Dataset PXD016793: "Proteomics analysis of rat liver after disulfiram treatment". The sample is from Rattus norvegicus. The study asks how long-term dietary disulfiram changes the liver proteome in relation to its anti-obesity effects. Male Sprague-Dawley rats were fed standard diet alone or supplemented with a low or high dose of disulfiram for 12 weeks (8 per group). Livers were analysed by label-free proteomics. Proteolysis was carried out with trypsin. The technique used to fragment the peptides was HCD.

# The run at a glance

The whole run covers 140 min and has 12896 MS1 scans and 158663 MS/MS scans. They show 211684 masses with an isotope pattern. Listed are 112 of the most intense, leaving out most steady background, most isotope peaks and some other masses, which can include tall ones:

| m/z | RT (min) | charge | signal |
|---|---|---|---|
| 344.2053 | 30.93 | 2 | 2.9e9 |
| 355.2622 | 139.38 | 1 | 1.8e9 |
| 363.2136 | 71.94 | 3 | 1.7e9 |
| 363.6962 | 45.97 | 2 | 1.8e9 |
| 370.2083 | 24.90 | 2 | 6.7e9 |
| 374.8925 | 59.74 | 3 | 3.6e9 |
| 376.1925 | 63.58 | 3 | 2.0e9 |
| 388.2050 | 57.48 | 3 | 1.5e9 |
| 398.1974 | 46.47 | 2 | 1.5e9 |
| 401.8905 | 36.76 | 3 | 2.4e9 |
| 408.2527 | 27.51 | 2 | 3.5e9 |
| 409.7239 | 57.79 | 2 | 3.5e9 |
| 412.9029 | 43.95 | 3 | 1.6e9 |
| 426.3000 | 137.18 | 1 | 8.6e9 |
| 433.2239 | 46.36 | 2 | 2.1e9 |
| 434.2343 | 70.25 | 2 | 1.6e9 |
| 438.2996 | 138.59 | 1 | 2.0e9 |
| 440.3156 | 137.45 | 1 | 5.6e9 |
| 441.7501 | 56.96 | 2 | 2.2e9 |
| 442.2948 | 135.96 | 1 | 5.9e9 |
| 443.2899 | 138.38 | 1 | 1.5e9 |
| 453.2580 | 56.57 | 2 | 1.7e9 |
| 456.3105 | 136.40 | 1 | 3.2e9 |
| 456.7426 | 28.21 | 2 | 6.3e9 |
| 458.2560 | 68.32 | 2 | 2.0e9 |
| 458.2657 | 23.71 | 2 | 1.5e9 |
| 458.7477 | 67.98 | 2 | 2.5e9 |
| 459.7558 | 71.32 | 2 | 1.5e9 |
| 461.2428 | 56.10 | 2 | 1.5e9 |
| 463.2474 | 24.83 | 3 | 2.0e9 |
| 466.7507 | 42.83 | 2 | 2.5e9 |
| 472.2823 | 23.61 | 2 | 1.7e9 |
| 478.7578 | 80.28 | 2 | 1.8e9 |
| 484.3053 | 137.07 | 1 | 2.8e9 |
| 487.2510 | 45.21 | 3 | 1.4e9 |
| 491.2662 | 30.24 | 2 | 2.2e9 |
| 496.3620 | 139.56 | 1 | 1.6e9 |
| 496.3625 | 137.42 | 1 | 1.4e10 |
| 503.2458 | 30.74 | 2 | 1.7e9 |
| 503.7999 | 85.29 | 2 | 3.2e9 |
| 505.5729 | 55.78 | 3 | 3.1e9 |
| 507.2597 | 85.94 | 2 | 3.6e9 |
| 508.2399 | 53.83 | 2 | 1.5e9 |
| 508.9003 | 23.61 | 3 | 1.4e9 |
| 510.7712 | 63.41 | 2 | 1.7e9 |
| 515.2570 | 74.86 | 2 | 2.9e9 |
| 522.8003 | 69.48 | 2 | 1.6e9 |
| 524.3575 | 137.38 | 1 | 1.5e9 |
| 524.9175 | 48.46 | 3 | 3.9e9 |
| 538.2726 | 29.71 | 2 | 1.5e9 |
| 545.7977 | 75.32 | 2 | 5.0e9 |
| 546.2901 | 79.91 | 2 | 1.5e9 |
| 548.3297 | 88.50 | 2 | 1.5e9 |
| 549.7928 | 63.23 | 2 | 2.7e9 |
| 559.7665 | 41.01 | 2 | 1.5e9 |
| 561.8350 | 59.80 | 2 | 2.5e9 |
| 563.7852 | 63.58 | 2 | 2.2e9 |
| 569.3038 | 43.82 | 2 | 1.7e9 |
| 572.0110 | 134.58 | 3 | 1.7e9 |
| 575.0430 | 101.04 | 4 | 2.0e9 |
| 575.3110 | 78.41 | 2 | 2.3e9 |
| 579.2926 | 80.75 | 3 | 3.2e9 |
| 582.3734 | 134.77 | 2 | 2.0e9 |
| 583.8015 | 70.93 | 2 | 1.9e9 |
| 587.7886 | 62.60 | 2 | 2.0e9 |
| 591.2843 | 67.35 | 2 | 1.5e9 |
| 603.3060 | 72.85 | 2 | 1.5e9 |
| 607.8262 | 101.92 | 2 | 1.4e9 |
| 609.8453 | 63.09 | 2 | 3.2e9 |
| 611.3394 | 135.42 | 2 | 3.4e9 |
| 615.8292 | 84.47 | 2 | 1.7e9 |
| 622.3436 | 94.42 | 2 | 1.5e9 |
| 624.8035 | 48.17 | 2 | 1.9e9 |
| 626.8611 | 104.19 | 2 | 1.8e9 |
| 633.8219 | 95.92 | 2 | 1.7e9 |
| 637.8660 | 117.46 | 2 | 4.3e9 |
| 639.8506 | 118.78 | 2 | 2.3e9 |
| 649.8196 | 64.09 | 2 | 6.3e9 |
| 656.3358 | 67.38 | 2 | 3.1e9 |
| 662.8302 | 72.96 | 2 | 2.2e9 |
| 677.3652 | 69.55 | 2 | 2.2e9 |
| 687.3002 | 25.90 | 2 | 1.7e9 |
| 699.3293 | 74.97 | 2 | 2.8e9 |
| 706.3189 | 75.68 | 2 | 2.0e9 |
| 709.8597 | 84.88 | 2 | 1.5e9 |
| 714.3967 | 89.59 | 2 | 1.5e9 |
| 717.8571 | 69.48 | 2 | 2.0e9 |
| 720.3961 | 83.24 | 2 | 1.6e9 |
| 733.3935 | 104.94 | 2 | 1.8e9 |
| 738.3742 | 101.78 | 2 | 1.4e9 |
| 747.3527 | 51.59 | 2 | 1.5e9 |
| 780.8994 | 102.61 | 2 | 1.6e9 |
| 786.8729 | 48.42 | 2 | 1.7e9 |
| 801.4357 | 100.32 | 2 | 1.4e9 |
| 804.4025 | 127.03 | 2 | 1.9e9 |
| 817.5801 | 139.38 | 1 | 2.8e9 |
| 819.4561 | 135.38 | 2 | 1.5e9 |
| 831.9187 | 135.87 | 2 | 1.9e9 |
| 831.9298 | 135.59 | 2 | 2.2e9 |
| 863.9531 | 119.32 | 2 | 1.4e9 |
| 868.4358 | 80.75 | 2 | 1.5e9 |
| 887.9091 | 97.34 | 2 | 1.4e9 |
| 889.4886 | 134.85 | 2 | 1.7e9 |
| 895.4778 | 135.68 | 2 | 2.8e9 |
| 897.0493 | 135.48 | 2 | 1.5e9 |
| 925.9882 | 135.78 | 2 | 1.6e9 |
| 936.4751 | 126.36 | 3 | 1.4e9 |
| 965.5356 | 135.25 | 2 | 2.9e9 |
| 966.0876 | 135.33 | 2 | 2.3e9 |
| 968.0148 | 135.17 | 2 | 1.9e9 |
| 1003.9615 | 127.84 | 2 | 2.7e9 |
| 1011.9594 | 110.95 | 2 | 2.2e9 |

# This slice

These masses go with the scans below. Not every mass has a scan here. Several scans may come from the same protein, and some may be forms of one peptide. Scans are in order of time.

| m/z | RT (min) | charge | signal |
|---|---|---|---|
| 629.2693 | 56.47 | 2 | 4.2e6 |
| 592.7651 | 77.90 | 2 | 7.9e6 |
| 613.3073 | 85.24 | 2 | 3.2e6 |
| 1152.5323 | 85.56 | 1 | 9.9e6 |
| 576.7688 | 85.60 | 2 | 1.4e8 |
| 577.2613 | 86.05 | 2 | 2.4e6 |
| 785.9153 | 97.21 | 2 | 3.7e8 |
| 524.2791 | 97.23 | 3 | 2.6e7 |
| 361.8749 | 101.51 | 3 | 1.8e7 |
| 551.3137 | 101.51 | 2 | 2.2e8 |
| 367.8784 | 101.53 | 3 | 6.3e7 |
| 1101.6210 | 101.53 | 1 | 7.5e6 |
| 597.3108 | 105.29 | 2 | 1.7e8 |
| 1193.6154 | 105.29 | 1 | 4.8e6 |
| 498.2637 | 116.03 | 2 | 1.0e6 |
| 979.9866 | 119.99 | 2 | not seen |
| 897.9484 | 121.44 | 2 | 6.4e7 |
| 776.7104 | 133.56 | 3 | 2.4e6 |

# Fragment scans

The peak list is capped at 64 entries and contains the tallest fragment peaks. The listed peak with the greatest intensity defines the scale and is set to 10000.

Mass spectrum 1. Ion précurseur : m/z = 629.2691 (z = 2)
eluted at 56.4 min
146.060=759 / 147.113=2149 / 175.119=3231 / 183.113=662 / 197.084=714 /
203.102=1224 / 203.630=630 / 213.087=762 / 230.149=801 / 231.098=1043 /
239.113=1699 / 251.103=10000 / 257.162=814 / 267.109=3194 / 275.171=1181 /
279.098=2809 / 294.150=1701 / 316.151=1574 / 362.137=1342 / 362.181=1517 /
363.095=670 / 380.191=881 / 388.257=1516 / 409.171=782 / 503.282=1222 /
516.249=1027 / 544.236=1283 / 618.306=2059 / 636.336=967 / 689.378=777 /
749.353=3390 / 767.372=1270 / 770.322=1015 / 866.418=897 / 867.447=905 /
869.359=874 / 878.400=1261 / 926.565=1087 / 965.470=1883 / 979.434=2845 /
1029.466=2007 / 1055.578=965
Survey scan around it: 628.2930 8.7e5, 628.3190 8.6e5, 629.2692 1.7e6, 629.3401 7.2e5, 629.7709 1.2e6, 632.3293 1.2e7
Ions assigned: 147.113 is y_1; 275.171 is y_2; 388.257 is y_3; 503.282 is y_4; 618.306 is y_5; 749.353 is y_6; 878.400 is y_7; 979.434 is y_8; 279.098 is b_2; 257.162 is y_2-H2O; 362.137 is b_3-H2O; 251.103 is a_2; 203.102 is internal TE-CO; 213.087 is internal TE-H2O; 231.098 is internal TE
Sequence: DYTEMN(deam)DLQK (99%)
Protein: Glutathione peroxidase 1 (Gpx1, P04041)

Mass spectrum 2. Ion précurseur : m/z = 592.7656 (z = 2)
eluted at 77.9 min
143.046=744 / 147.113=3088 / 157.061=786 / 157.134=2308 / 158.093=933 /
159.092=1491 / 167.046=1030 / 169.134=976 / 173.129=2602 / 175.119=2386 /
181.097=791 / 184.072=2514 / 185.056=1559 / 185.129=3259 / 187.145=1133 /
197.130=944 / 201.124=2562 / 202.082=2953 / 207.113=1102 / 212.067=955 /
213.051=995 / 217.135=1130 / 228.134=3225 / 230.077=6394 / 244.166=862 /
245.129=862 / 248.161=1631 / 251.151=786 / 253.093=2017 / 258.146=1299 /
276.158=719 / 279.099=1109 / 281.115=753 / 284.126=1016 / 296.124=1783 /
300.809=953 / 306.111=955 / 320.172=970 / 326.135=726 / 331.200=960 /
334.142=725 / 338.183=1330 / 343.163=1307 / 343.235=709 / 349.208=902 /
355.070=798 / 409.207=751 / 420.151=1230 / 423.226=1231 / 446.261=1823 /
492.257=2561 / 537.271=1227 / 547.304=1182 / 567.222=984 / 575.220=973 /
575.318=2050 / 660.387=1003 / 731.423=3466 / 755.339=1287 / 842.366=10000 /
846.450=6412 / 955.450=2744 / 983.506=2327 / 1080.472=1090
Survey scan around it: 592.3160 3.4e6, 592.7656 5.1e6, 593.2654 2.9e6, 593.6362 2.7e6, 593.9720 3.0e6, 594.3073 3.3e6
Ions assigned: 147.113 is y_1; 276.158 is y_2; 423.226 is y_3; 537.271 is y_4; 755.339 is y_5; 842.366 is y_6; 955.450 is y_7; 230.077 is b_2; 343.163 is b_3; 258.146 is y_2-H2O; 212.067 is b_2-H2O; 213.051 is b_2-NH3; 326.135 is b_3-NH3; 202.082 is a_2; 420.151 is internal SW(diox)N; 567.222 is internal SW(diox)NF; 159.092 is W immonium
Sequence: NDISW(diox)NFEK (90%)
Protein: Glutathione peroxidase 1 (Gpx1, P04041)

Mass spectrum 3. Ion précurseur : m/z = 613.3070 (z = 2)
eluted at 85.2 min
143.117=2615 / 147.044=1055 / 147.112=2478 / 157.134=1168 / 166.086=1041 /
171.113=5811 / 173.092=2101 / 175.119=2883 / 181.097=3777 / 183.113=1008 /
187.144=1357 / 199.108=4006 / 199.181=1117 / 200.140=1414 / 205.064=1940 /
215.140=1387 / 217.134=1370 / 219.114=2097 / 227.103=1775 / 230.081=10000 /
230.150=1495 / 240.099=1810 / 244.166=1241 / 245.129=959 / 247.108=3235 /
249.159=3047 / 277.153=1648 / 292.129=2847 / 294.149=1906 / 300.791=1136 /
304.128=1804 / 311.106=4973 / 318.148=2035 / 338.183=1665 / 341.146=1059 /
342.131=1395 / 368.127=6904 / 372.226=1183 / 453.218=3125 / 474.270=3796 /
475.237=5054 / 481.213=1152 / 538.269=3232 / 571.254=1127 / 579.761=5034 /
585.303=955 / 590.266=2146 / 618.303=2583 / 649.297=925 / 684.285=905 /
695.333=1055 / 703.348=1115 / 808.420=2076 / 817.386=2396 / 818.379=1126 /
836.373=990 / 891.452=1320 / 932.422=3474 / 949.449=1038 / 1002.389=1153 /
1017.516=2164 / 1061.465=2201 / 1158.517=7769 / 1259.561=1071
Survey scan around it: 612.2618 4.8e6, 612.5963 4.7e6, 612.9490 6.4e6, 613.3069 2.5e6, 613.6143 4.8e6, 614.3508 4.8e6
Ions assigned: 175.119 is y_1; 618.303 is y_5; 836.373 is y_6; 949.449 is y_7; 475.237 is y_7(2+); 277.153 is b_2; 695.333 is b_5; 891.452 is b_7; 932.422 is y_7-NH3; 372.226 is b_3-H2O; 249.159 is a_2
Sequence: YIIW(diox)SPVC(cam)R (90%)
Protein: Glutathione peroxidase 1 (Gpx1, P04041)

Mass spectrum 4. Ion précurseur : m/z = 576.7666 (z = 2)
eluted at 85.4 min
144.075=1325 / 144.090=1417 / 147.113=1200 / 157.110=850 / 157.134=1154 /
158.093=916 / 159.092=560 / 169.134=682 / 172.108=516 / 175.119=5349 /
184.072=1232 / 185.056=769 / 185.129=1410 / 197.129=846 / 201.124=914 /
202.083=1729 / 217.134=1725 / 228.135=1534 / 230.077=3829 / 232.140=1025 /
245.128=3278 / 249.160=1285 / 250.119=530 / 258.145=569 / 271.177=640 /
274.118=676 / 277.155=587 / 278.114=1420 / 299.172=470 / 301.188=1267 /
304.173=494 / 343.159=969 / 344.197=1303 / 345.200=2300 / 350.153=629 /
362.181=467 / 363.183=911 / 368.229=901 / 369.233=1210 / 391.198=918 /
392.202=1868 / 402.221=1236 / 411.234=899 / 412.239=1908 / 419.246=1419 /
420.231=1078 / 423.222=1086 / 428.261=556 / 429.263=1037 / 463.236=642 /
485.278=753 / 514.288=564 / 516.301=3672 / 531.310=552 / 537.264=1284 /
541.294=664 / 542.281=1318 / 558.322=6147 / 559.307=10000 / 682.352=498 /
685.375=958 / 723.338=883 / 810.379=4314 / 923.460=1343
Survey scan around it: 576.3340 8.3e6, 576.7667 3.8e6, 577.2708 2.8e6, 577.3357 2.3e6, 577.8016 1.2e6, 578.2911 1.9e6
Relative to scan 2, this peptide measures about 32.00 Da lighter. Recurring here: that scan's b_2, b_3, y_1, y_3 and y_4. Shifted by that mass: scan 2's y_5 to 723.338, y_6 to 810.379, y_7 to 923.460.
Ions assigned: 147.113 is y_1; 423.222 is y_3; 537.264 is y_4; 723.338 is y_5; 362.181 is y_5(2+); 810.379 is y_6; 923.460 is y_7; 230.077 is b_2; 343.159 is b_3; 258.145 is y_2-H2O; 202.083 is a_2; 159.092 is W immonium
Sequence: NDISWNFEK (90%)
Protein: Glutathione peroxidase 1 (Gpx1, P04041)

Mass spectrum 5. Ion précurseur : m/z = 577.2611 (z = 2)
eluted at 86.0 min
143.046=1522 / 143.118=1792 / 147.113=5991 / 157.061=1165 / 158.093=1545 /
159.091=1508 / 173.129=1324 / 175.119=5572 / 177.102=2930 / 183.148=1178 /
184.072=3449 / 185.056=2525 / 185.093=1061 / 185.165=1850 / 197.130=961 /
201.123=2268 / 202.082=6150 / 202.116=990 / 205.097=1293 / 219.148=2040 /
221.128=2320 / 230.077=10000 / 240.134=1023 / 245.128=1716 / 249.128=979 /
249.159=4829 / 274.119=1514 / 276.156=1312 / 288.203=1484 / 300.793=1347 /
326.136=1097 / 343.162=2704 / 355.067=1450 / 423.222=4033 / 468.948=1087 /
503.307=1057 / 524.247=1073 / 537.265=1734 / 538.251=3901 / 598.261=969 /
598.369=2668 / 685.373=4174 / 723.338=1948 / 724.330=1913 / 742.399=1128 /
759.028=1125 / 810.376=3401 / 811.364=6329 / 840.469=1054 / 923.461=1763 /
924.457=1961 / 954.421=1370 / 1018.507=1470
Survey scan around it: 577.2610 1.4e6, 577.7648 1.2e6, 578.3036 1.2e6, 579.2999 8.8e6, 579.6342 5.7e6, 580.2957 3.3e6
Against scan 4, this peptide measures about 0.99 Da heavier. Shared peaks include that scan's b_2, b_3, y_1 and y_3. Shifted by that mass: that scan's y_4 to 538.251, y_5 to 724.330, y_6 to 811.364.
Ions assigned: 147.113 is y_1; 276.156 is y_2; 423.222 is y_3; 538.251 is y_4; 724.330 is y_5; 811.364 is y_6; 230.077 is b_2; 343.162 is b_3; 326.136 is b_3-NH3; 598.261 is b_5-H2O; 202.082 is a_2; 159.091 is W immonium
Sequence: NDISWN(deam)FEK (98%)
Protein: Glutathione peroxidase 1 (Gpx1, P04041)

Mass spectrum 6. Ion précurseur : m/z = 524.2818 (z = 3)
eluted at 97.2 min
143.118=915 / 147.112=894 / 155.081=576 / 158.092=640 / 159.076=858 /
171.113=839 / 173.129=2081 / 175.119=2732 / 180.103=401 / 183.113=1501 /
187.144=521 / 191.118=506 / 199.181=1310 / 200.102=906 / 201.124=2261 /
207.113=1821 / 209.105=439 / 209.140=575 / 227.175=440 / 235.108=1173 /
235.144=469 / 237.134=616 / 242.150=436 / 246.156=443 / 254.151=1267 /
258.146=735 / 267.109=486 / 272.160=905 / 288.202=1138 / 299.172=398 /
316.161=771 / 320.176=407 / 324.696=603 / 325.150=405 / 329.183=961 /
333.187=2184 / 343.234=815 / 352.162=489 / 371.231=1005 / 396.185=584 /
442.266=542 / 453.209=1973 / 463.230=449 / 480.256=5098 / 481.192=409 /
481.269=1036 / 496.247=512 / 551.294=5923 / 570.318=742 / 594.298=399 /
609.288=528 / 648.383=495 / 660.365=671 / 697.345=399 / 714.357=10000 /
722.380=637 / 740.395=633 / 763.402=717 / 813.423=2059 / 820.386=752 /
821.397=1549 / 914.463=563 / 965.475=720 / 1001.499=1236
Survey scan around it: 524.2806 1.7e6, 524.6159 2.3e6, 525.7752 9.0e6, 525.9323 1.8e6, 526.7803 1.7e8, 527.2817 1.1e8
Ions assigned: 175.119 is y_1; 246.156 is y_2; 333.187 is y_3; 480.256 is y_4; 551.294 is y_5; 714.357 is y_6; 813.423 is y_7; 1001.499 is y_9; 201.124 is b_2; 272.160 is b_3; 371.231 is b_4; 442.266 is b_5; 570.318 is b_6; 158.092 is y_1-NH3; 316.161 is y_3-NH3; 463.230 is y_4-NH3; 183.113 is b_2-H2O; 254.151 is b_3-H2O; 740.395 is b_8-H2O; 173.129 is a_2; 343.234 is a_4; 143.118 is internal AV-CO; 159.076 is internal SA; 171.113 is internal AV; 200.102 is internal AQ; 207.113 is internal YA-CO; 235.108 is internal YA; 242.150 is internal AVA; 258.146 is internal SAV; 299.172 is internal VAQ; 329.183 is internal SAVA
Sequence: LSAVAQSTVYAFSAR (99%)
Protein: Glutathione peroxidase 1 (Gpx1, P04041)

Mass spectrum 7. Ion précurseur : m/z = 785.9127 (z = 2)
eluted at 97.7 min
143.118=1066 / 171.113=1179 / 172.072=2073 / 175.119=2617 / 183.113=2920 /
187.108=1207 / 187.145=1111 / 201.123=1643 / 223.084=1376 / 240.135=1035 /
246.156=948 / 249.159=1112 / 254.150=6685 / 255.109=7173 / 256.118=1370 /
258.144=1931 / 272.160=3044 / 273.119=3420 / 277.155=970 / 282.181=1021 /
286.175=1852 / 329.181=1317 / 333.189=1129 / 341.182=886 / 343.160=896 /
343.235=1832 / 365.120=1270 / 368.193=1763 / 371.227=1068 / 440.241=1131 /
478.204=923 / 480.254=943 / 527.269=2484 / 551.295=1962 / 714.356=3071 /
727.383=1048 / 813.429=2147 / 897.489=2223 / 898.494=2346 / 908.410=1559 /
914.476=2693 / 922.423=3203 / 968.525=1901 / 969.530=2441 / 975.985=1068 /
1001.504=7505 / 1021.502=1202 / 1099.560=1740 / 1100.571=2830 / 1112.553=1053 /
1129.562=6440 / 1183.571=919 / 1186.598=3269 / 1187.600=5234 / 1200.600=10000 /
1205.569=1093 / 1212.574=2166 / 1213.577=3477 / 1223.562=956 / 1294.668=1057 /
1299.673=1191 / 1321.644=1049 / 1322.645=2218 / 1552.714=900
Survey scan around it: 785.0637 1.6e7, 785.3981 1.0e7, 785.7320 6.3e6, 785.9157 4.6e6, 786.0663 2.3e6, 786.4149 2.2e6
The same neutral mass as scan 6, in a different charge state. Shared peaks include that scan's y_1, y_2, y_3, y_4, y_5, y_6, y_7 and y_9.
Ions assigned: 175.119 is y_1; 246.156 is y_2; 333.189 is y_3; 480.254 is y_4; 551.295 is y_5; 714.356 is y_6; 813.429 is y_7; 914.476 is y_8; 1001.504 is y_9; 1129.562 is y_10; 1200.600 is y_11; 1299.673 is y_12; 201.123 is b_2; 272.160 is b_3; 371.227 is b_4; 1183.571 is y_11-NH3; 183.113 is b_2-H2O; 254.150 is b_3-H2O; 343.235 is a_4; 143.118 is internal AV-CO; 171.113 is internal AV; 240.135 is internal SAV-H2O; 258.144 is internal SAV; 329.181 is internal SAVA
Sequence: LSAVAQSTVYAFSAR (99%)
Protein: Glutathione peroxidase 1 (Gpx1, P04041)

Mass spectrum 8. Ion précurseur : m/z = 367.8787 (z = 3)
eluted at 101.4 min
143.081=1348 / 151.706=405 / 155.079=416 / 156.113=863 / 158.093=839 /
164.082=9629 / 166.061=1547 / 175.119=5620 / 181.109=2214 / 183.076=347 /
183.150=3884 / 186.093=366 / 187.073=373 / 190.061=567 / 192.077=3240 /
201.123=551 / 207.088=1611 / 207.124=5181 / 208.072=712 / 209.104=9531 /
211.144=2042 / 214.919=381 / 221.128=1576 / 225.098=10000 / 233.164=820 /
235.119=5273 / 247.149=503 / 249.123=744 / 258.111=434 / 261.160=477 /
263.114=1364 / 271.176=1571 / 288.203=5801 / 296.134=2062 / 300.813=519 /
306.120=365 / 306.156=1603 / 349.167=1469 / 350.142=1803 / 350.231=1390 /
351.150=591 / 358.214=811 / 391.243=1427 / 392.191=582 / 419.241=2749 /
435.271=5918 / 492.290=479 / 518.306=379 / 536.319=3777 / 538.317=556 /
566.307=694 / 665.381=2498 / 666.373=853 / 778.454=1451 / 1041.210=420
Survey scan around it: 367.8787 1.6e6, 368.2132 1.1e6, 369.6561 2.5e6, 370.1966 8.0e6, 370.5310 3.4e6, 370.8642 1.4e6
Ions assigned: 175.119 is y_1; 288.203 is y_2; 435.271 is y_3; 536.319 is y_4; 209.104 is b_2; 306.156 is b_3; 419.241 is b_4; 566.307 is b_5; 158.093 is y_1-NH3; 271.176 is y_2-NH3; 518.306 is y_4-H2O; 665.381 is y_5-H2O; 778.454 is y_6-H2O; 181.109 is a_2; 391.243 is a_4; 538.317 is a_5; 183.150 is internal PL-CO; 207.124 is internal HP-CO; 211.144 is internal PL; 221.128 is internal FT-CO; 233.164 is internal LF-CO; 235.119 is internal HP; 249.123 is internal FT; 261.160 is internal LF; 358.214 is internal PLF
Sequence: AHPLFTFLR (99%)
Protein: Glutathione peroxidase 1 (Gpx1, P04041)

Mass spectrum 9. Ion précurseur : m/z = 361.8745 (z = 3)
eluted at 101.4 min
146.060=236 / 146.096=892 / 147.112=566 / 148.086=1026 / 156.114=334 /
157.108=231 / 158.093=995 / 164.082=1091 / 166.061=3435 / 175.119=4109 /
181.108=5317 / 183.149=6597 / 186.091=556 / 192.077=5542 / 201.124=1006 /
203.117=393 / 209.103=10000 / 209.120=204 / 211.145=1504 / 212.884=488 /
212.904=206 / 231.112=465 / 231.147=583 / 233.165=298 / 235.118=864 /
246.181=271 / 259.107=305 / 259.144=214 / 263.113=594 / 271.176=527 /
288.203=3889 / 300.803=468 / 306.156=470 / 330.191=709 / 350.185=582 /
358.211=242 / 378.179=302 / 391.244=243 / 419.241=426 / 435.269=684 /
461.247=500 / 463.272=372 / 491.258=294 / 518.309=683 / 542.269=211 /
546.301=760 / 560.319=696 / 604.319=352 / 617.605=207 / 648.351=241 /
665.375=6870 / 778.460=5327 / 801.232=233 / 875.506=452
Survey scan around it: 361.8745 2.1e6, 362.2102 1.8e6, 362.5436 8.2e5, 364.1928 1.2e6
Relative to scan 8, the neutral mass is about 18.01 Da lighter. Recurring here: scan 8's b_2, b_3, b_4, y_1, y_2 and y_3. Moved by the same mass: scan 8's y_4 to 518.309.
Ions assigned: 175.119 is y_1; 288.203 is y_2; 435.269 is y_3; 518.309 is y_4; 665.375 is y_5; 778.460 is y_6; 875.506 is y_7; 209.103 is b_2; 306.156 is b_3; 419.241 is b_4; 157.108 is y_1-H2O; 158.093 is y_1-NH3; 271.176 is y_2-NH3; 648.351 is y_5-NH3; 181.108 is a_2; 391.244 is a_4; 183.149 is internal PL-CO; 203.117 is internal FT(-h2o)-CO; 211.145 is internal PL; 231.112 is internal FT(-h2o); 235.118 is internal HP; 358.211 is internal PLF; 378.179 is internal FT(-h2o)F
Sequence: AHPLFT(-h2o)FLR (90%)
Protein: Glutathione peroxidase 1 (Gpx1, P04041)

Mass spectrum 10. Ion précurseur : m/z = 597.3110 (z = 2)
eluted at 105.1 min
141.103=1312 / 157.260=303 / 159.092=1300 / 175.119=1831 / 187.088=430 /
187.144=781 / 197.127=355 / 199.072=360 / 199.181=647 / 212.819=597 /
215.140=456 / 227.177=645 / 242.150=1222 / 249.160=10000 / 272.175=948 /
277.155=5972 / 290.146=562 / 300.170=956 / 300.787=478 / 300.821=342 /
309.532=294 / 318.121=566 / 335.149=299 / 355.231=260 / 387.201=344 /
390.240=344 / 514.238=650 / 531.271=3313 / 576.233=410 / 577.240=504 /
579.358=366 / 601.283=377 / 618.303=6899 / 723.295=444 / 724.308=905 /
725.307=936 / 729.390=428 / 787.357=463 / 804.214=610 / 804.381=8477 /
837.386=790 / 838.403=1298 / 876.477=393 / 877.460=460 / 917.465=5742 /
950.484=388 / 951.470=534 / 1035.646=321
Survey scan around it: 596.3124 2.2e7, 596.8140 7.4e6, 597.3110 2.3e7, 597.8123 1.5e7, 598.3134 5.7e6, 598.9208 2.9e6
Relative to scan 3, this peptide measures about 31.99 Da lighter. Shared peaks include scan 3's b_2, y_1 and y_5. Moved by the same mass: scan 3's y_6 to 804.381, y_7 to 917.465.
Ions assigned: 175.119 is y_1; 335.149 is y_2; 531.271 is y_4; 618.303 is y_5; 804.381 is y_6; 917.465 is y_7; 277.155 is b_2; 390.240 is b_3; 318.121 is y_2-NH3; 787.357 is y_6-NH3; 249.160 is a_2; 197.127 is internal PV; 199.181 is internal II-CO; 227.177 is internal II; 272.175 is internal IW-CO; 300.170 is internal IW; 387.201 is internal IWS; 159.092 is W immonium
Sequence: YIIWSPVC(cam)R (99%)
Protein: Glutathione peroxidase 1 (Gpx1, P04041)

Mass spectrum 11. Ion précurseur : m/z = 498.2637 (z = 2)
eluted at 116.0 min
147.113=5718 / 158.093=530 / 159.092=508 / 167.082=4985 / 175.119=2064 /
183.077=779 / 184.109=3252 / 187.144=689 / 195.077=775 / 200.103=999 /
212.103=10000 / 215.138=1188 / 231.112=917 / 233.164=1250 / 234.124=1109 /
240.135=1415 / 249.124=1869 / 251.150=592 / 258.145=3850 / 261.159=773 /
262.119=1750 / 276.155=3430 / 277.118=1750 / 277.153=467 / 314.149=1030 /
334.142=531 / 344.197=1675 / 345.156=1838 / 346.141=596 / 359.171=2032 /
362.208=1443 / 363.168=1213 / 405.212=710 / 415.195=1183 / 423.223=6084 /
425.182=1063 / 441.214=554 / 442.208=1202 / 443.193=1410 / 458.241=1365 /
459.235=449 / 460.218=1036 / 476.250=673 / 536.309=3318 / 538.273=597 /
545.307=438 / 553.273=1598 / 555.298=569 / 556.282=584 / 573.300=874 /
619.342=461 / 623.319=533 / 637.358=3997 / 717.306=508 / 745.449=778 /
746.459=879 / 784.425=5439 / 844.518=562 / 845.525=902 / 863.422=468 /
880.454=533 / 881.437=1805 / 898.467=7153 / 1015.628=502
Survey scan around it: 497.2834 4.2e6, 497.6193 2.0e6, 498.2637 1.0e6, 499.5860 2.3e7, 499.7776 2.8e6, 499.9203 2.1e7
Ions assigned: 147.113 is y_1; 276.155 is y_2; 423.223 is y_3; 536.309 is y_4; 637.358 is y_5; 784.425 is y_6; 898.467 is y_7; 212.103 is b_2; 359.171 is b_3; 460.218 is b_4; 573.300 is b_5; 258.145 is y_2-H2O; 405.212 is y_3-H2O; 619.342 is y_5-H2O; 880.454 is y_7-H2O; 881.437 is y_7-NH3; 195.077 is b_2-NH3; 442.208 is b_4-H2O; 443.193 is b_4-NH3; 555.298 is b_5-H2O; 556.282 is b_5-NH3; 184.109 is a_2; 545.307 is a_5; 187.144 is internal TL-CO; 215.138 is internal TL; 231.112 is internal FT-H2O; 233.164 is internal LF-CO; 234.124 is internal NF-CO; 249.124 is internal FT; 261.159 is internal LF; 262.119 is internal NF; 277.118 is internal FE; 344.197 is internal FTL-H2O; 345.156 is internal NFT-H2O; 362.208 is internal FTL; 363.168 is internal NFT; 476.250 is internal NFTL
Sequence: PNFTLFEK (99%)
Protein: Glutathione peroxidase 1 (Gpx1, P04041)

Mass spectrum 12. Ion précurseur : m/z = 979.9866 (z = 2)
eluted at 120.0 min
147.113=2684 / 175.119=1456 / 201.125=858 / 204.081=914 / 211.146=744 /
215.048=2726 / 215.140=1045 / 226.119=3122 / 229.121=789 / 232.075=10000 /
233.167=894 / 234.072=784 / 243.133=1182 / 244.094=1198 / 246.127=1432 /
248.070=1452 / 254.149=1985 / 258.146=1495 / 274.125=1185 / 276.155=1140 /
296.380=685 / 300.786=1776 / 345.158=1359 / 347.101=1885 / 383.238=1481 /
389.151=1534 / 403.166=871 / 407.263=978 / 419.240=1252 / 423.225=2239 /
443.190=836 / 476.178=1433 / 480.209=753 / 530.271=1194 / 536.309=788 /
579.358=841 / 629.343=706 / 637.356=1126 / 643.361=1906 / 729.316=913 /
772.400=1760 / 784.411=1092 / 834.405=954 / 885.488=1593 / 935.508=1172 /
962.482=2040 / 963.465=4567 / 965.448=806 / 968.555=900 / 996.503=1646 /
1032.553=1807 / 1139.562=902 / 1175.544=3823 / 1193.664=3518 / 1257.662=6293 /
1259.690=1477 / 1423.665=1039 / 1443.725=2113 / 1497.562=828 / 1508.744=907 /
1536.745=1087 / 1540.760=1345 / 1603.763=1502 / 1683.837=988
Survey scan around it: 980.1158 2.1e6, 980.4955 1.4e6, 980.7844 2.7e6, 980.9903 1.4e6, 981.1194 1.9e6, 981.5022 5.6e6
Against scan 11, the neutral mass is about 963.45 Da heavier. Shared peaks include that scan's y_1, y_2, y_3, y_4 and y_5. Shifted by that mass: scan 11's b_2 to 1175.544 (b_11 here), b_4 to 1423.665 (b_13 here), b_5 to 1536.745 (b_14 here).
Ions assigned: 147.113 is y_1; 276.155 is y_2; 423.225 is y_3; 536.309 is y_4; 637.356 is y_5; 996.503 is y_8; 419.240 is b_3; 963.465 is b_9; 1175.544 is b_11; 1423.665 is b_13; 1536.745 is b_14; 1683.837 is b_15; 258.146 is y_2-H2O; 1508.744 is a_14
Sequence: YVRPGGGFEPN(deam)FTLFEK (99%)
Protein: Glutathione peroxidase 1 (Gpx1, P04041)

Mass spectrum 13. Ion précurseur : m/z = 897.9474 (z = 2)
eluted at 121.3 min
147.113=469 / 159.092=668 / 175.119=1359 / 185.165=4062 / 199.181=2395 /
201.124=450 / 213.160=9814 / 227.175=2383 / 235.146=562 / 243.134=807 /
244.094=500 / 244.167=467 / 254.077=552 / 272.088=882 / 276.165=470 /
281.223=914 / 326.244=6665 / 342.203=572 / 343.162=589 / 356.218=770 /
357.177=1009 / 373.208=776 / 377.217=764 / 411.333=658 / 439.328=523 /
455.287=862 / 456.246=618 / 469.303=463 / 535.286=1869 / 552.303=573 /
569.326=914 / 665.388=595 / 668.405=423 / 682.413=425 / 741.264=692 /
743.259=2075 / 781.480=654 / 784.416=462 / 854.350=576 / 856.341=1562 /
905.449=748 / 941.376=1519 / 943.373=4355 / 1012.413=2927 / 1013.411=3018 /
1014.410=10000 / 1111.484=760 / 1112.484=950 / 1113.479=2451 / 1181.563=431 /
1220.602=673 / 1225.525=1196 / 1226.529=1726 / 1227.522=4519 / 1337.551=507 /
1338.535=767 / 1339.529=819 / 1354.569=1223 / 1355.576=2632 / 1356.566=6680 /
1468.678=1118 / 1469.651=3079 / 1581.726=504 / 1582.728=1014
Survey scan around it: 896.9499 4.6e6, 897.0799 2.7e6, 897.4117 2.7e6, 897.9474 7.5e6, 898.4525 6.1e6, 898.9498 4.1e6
Ions assigned: nothing assigned
Sequence: no peptide assigned

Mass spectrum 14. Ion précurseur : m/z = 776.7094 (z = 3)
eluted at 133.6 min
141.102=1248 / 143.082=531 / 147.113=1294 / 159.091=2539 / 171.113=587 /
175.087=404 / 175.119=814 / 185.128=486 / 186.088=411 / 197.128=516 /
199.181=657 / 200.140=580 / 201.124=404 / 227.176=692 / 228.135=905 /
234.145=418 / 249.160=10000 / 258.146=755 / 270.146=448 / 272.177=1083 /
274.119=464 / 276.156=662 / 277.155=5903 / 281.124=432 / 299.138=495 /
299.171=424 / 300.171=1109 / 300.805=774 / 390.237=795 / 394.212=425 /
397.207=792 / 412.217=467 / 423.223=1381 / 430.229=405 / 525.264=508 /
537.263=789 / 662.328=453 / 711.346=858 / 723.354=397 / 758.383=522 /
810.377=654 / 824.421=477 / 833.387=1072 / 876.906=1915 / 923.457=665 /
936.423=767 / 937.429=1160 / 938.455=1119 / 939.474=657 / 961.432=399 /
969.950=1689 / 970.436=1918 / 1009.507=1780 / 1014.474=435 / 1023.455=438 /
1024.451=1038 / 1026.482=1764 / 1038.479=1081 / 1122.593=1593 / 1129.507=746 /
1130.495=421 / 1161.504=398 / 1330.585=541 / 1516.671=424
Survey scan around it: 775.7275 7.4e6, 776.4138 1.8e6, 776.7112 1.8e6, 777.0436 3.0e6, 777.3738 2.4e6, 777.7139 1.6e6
Compared with scan 5, the neutral mass is about 1174.60 Da heavier. The peaks in common include that scan's y_1, y_2 and y_3.
Ions assigned: 147.113 is y_1; 276.156 is y_2; 423.223 is y_3; 537.263 is y_4; 723.354 is y_5; 810.377 is y_6; 923.457 is y_7; 1038.479 is y_8; 833.387 is y_13(2+); 876.906 is y_14(2+); 969.950 is y_15(2+); 1026.482 is y_16(2+); 277.155 is b_2; 390.237 is b_3; 258.146 is y_2-H2O; 961.432 is y_15-NH3(2+); 249.160 is a_2; 197.128 is internal PV; 199.181 is internal II-CO; 201.124 is internal IS; 227.176 is internal II; 272.177 is internal IW-CO; 274.119 is internal WS; 300.171 is internal IW; 159.091 is W immonium
Sequence: YIIWSPVC(cam)RN(deam)DISWNFEK (95%)
Protein: Glutathione peroxidase 1 (Gpx1, P04041)

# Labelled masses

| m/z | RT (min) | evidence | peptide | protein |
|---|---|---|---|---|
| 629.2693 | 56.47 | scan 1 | DYTEMN(deam)DLQK | Gpx1 |
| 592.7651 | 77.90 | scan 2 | NDISW(diox)NFEK | Gpx1 |
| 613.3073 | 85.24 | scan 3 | YIIW(diox)SPVC(cam)R | Gpx1 |
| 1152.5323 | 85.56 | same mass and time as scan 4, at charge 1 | NDISWNFEK | Gpx1 |
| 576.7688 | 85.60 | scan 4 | NDISWNFEK | Gpx1 |
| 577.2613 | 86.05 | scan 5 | NDISWN(deam)FEK | Gpx1 |
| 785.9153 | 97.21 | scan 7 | LSAVAQSTVYAFSAR | Gpx1 |
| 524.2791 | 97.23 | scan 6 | LSAVAQSTVYAFSAR | Gpx1 |
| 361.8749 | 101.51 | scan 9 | AHPLFT(-h2o)FLR | Gpx1 |
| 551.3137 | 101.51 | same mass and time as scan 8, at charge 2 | AHPLFTFLR | Gpx1 |
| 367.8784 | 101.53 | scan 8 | AHPLFTFLR | Gpx1 |
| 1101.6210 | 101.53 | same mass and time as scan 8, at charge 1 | AHPLFTFLR | Gpx1 |
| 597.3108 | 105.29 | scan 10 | YIIWSPVC(cam)R | Gpx1 |
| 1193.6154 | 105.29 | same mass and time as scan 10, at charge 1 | YIIWSPVC(cam)R | Gpx1 |
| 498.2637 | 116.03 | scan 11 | PNFTLFEK | Gpx1 |
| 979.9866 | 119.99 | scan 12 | YVRPGGGFEPN(deam)FTLFEK | Gpx1 |
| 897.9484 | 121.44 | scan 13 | unassigned | - |
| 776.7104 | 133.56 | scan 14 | YIIWSPVC(cam)RN(deam)DISWNFEK | Gpx1 |

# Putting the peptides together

- Scans 1, 2, 3, 4, 5, 6, 7, 8, 9, 10, 11, 12 and 14: 8 peptides of Glutathione peroxidase 1 (Gpx1, P04041). These scans cover residues 6-20, 53-62, 96-112, 120-128 and 147-164 of its 201 residues.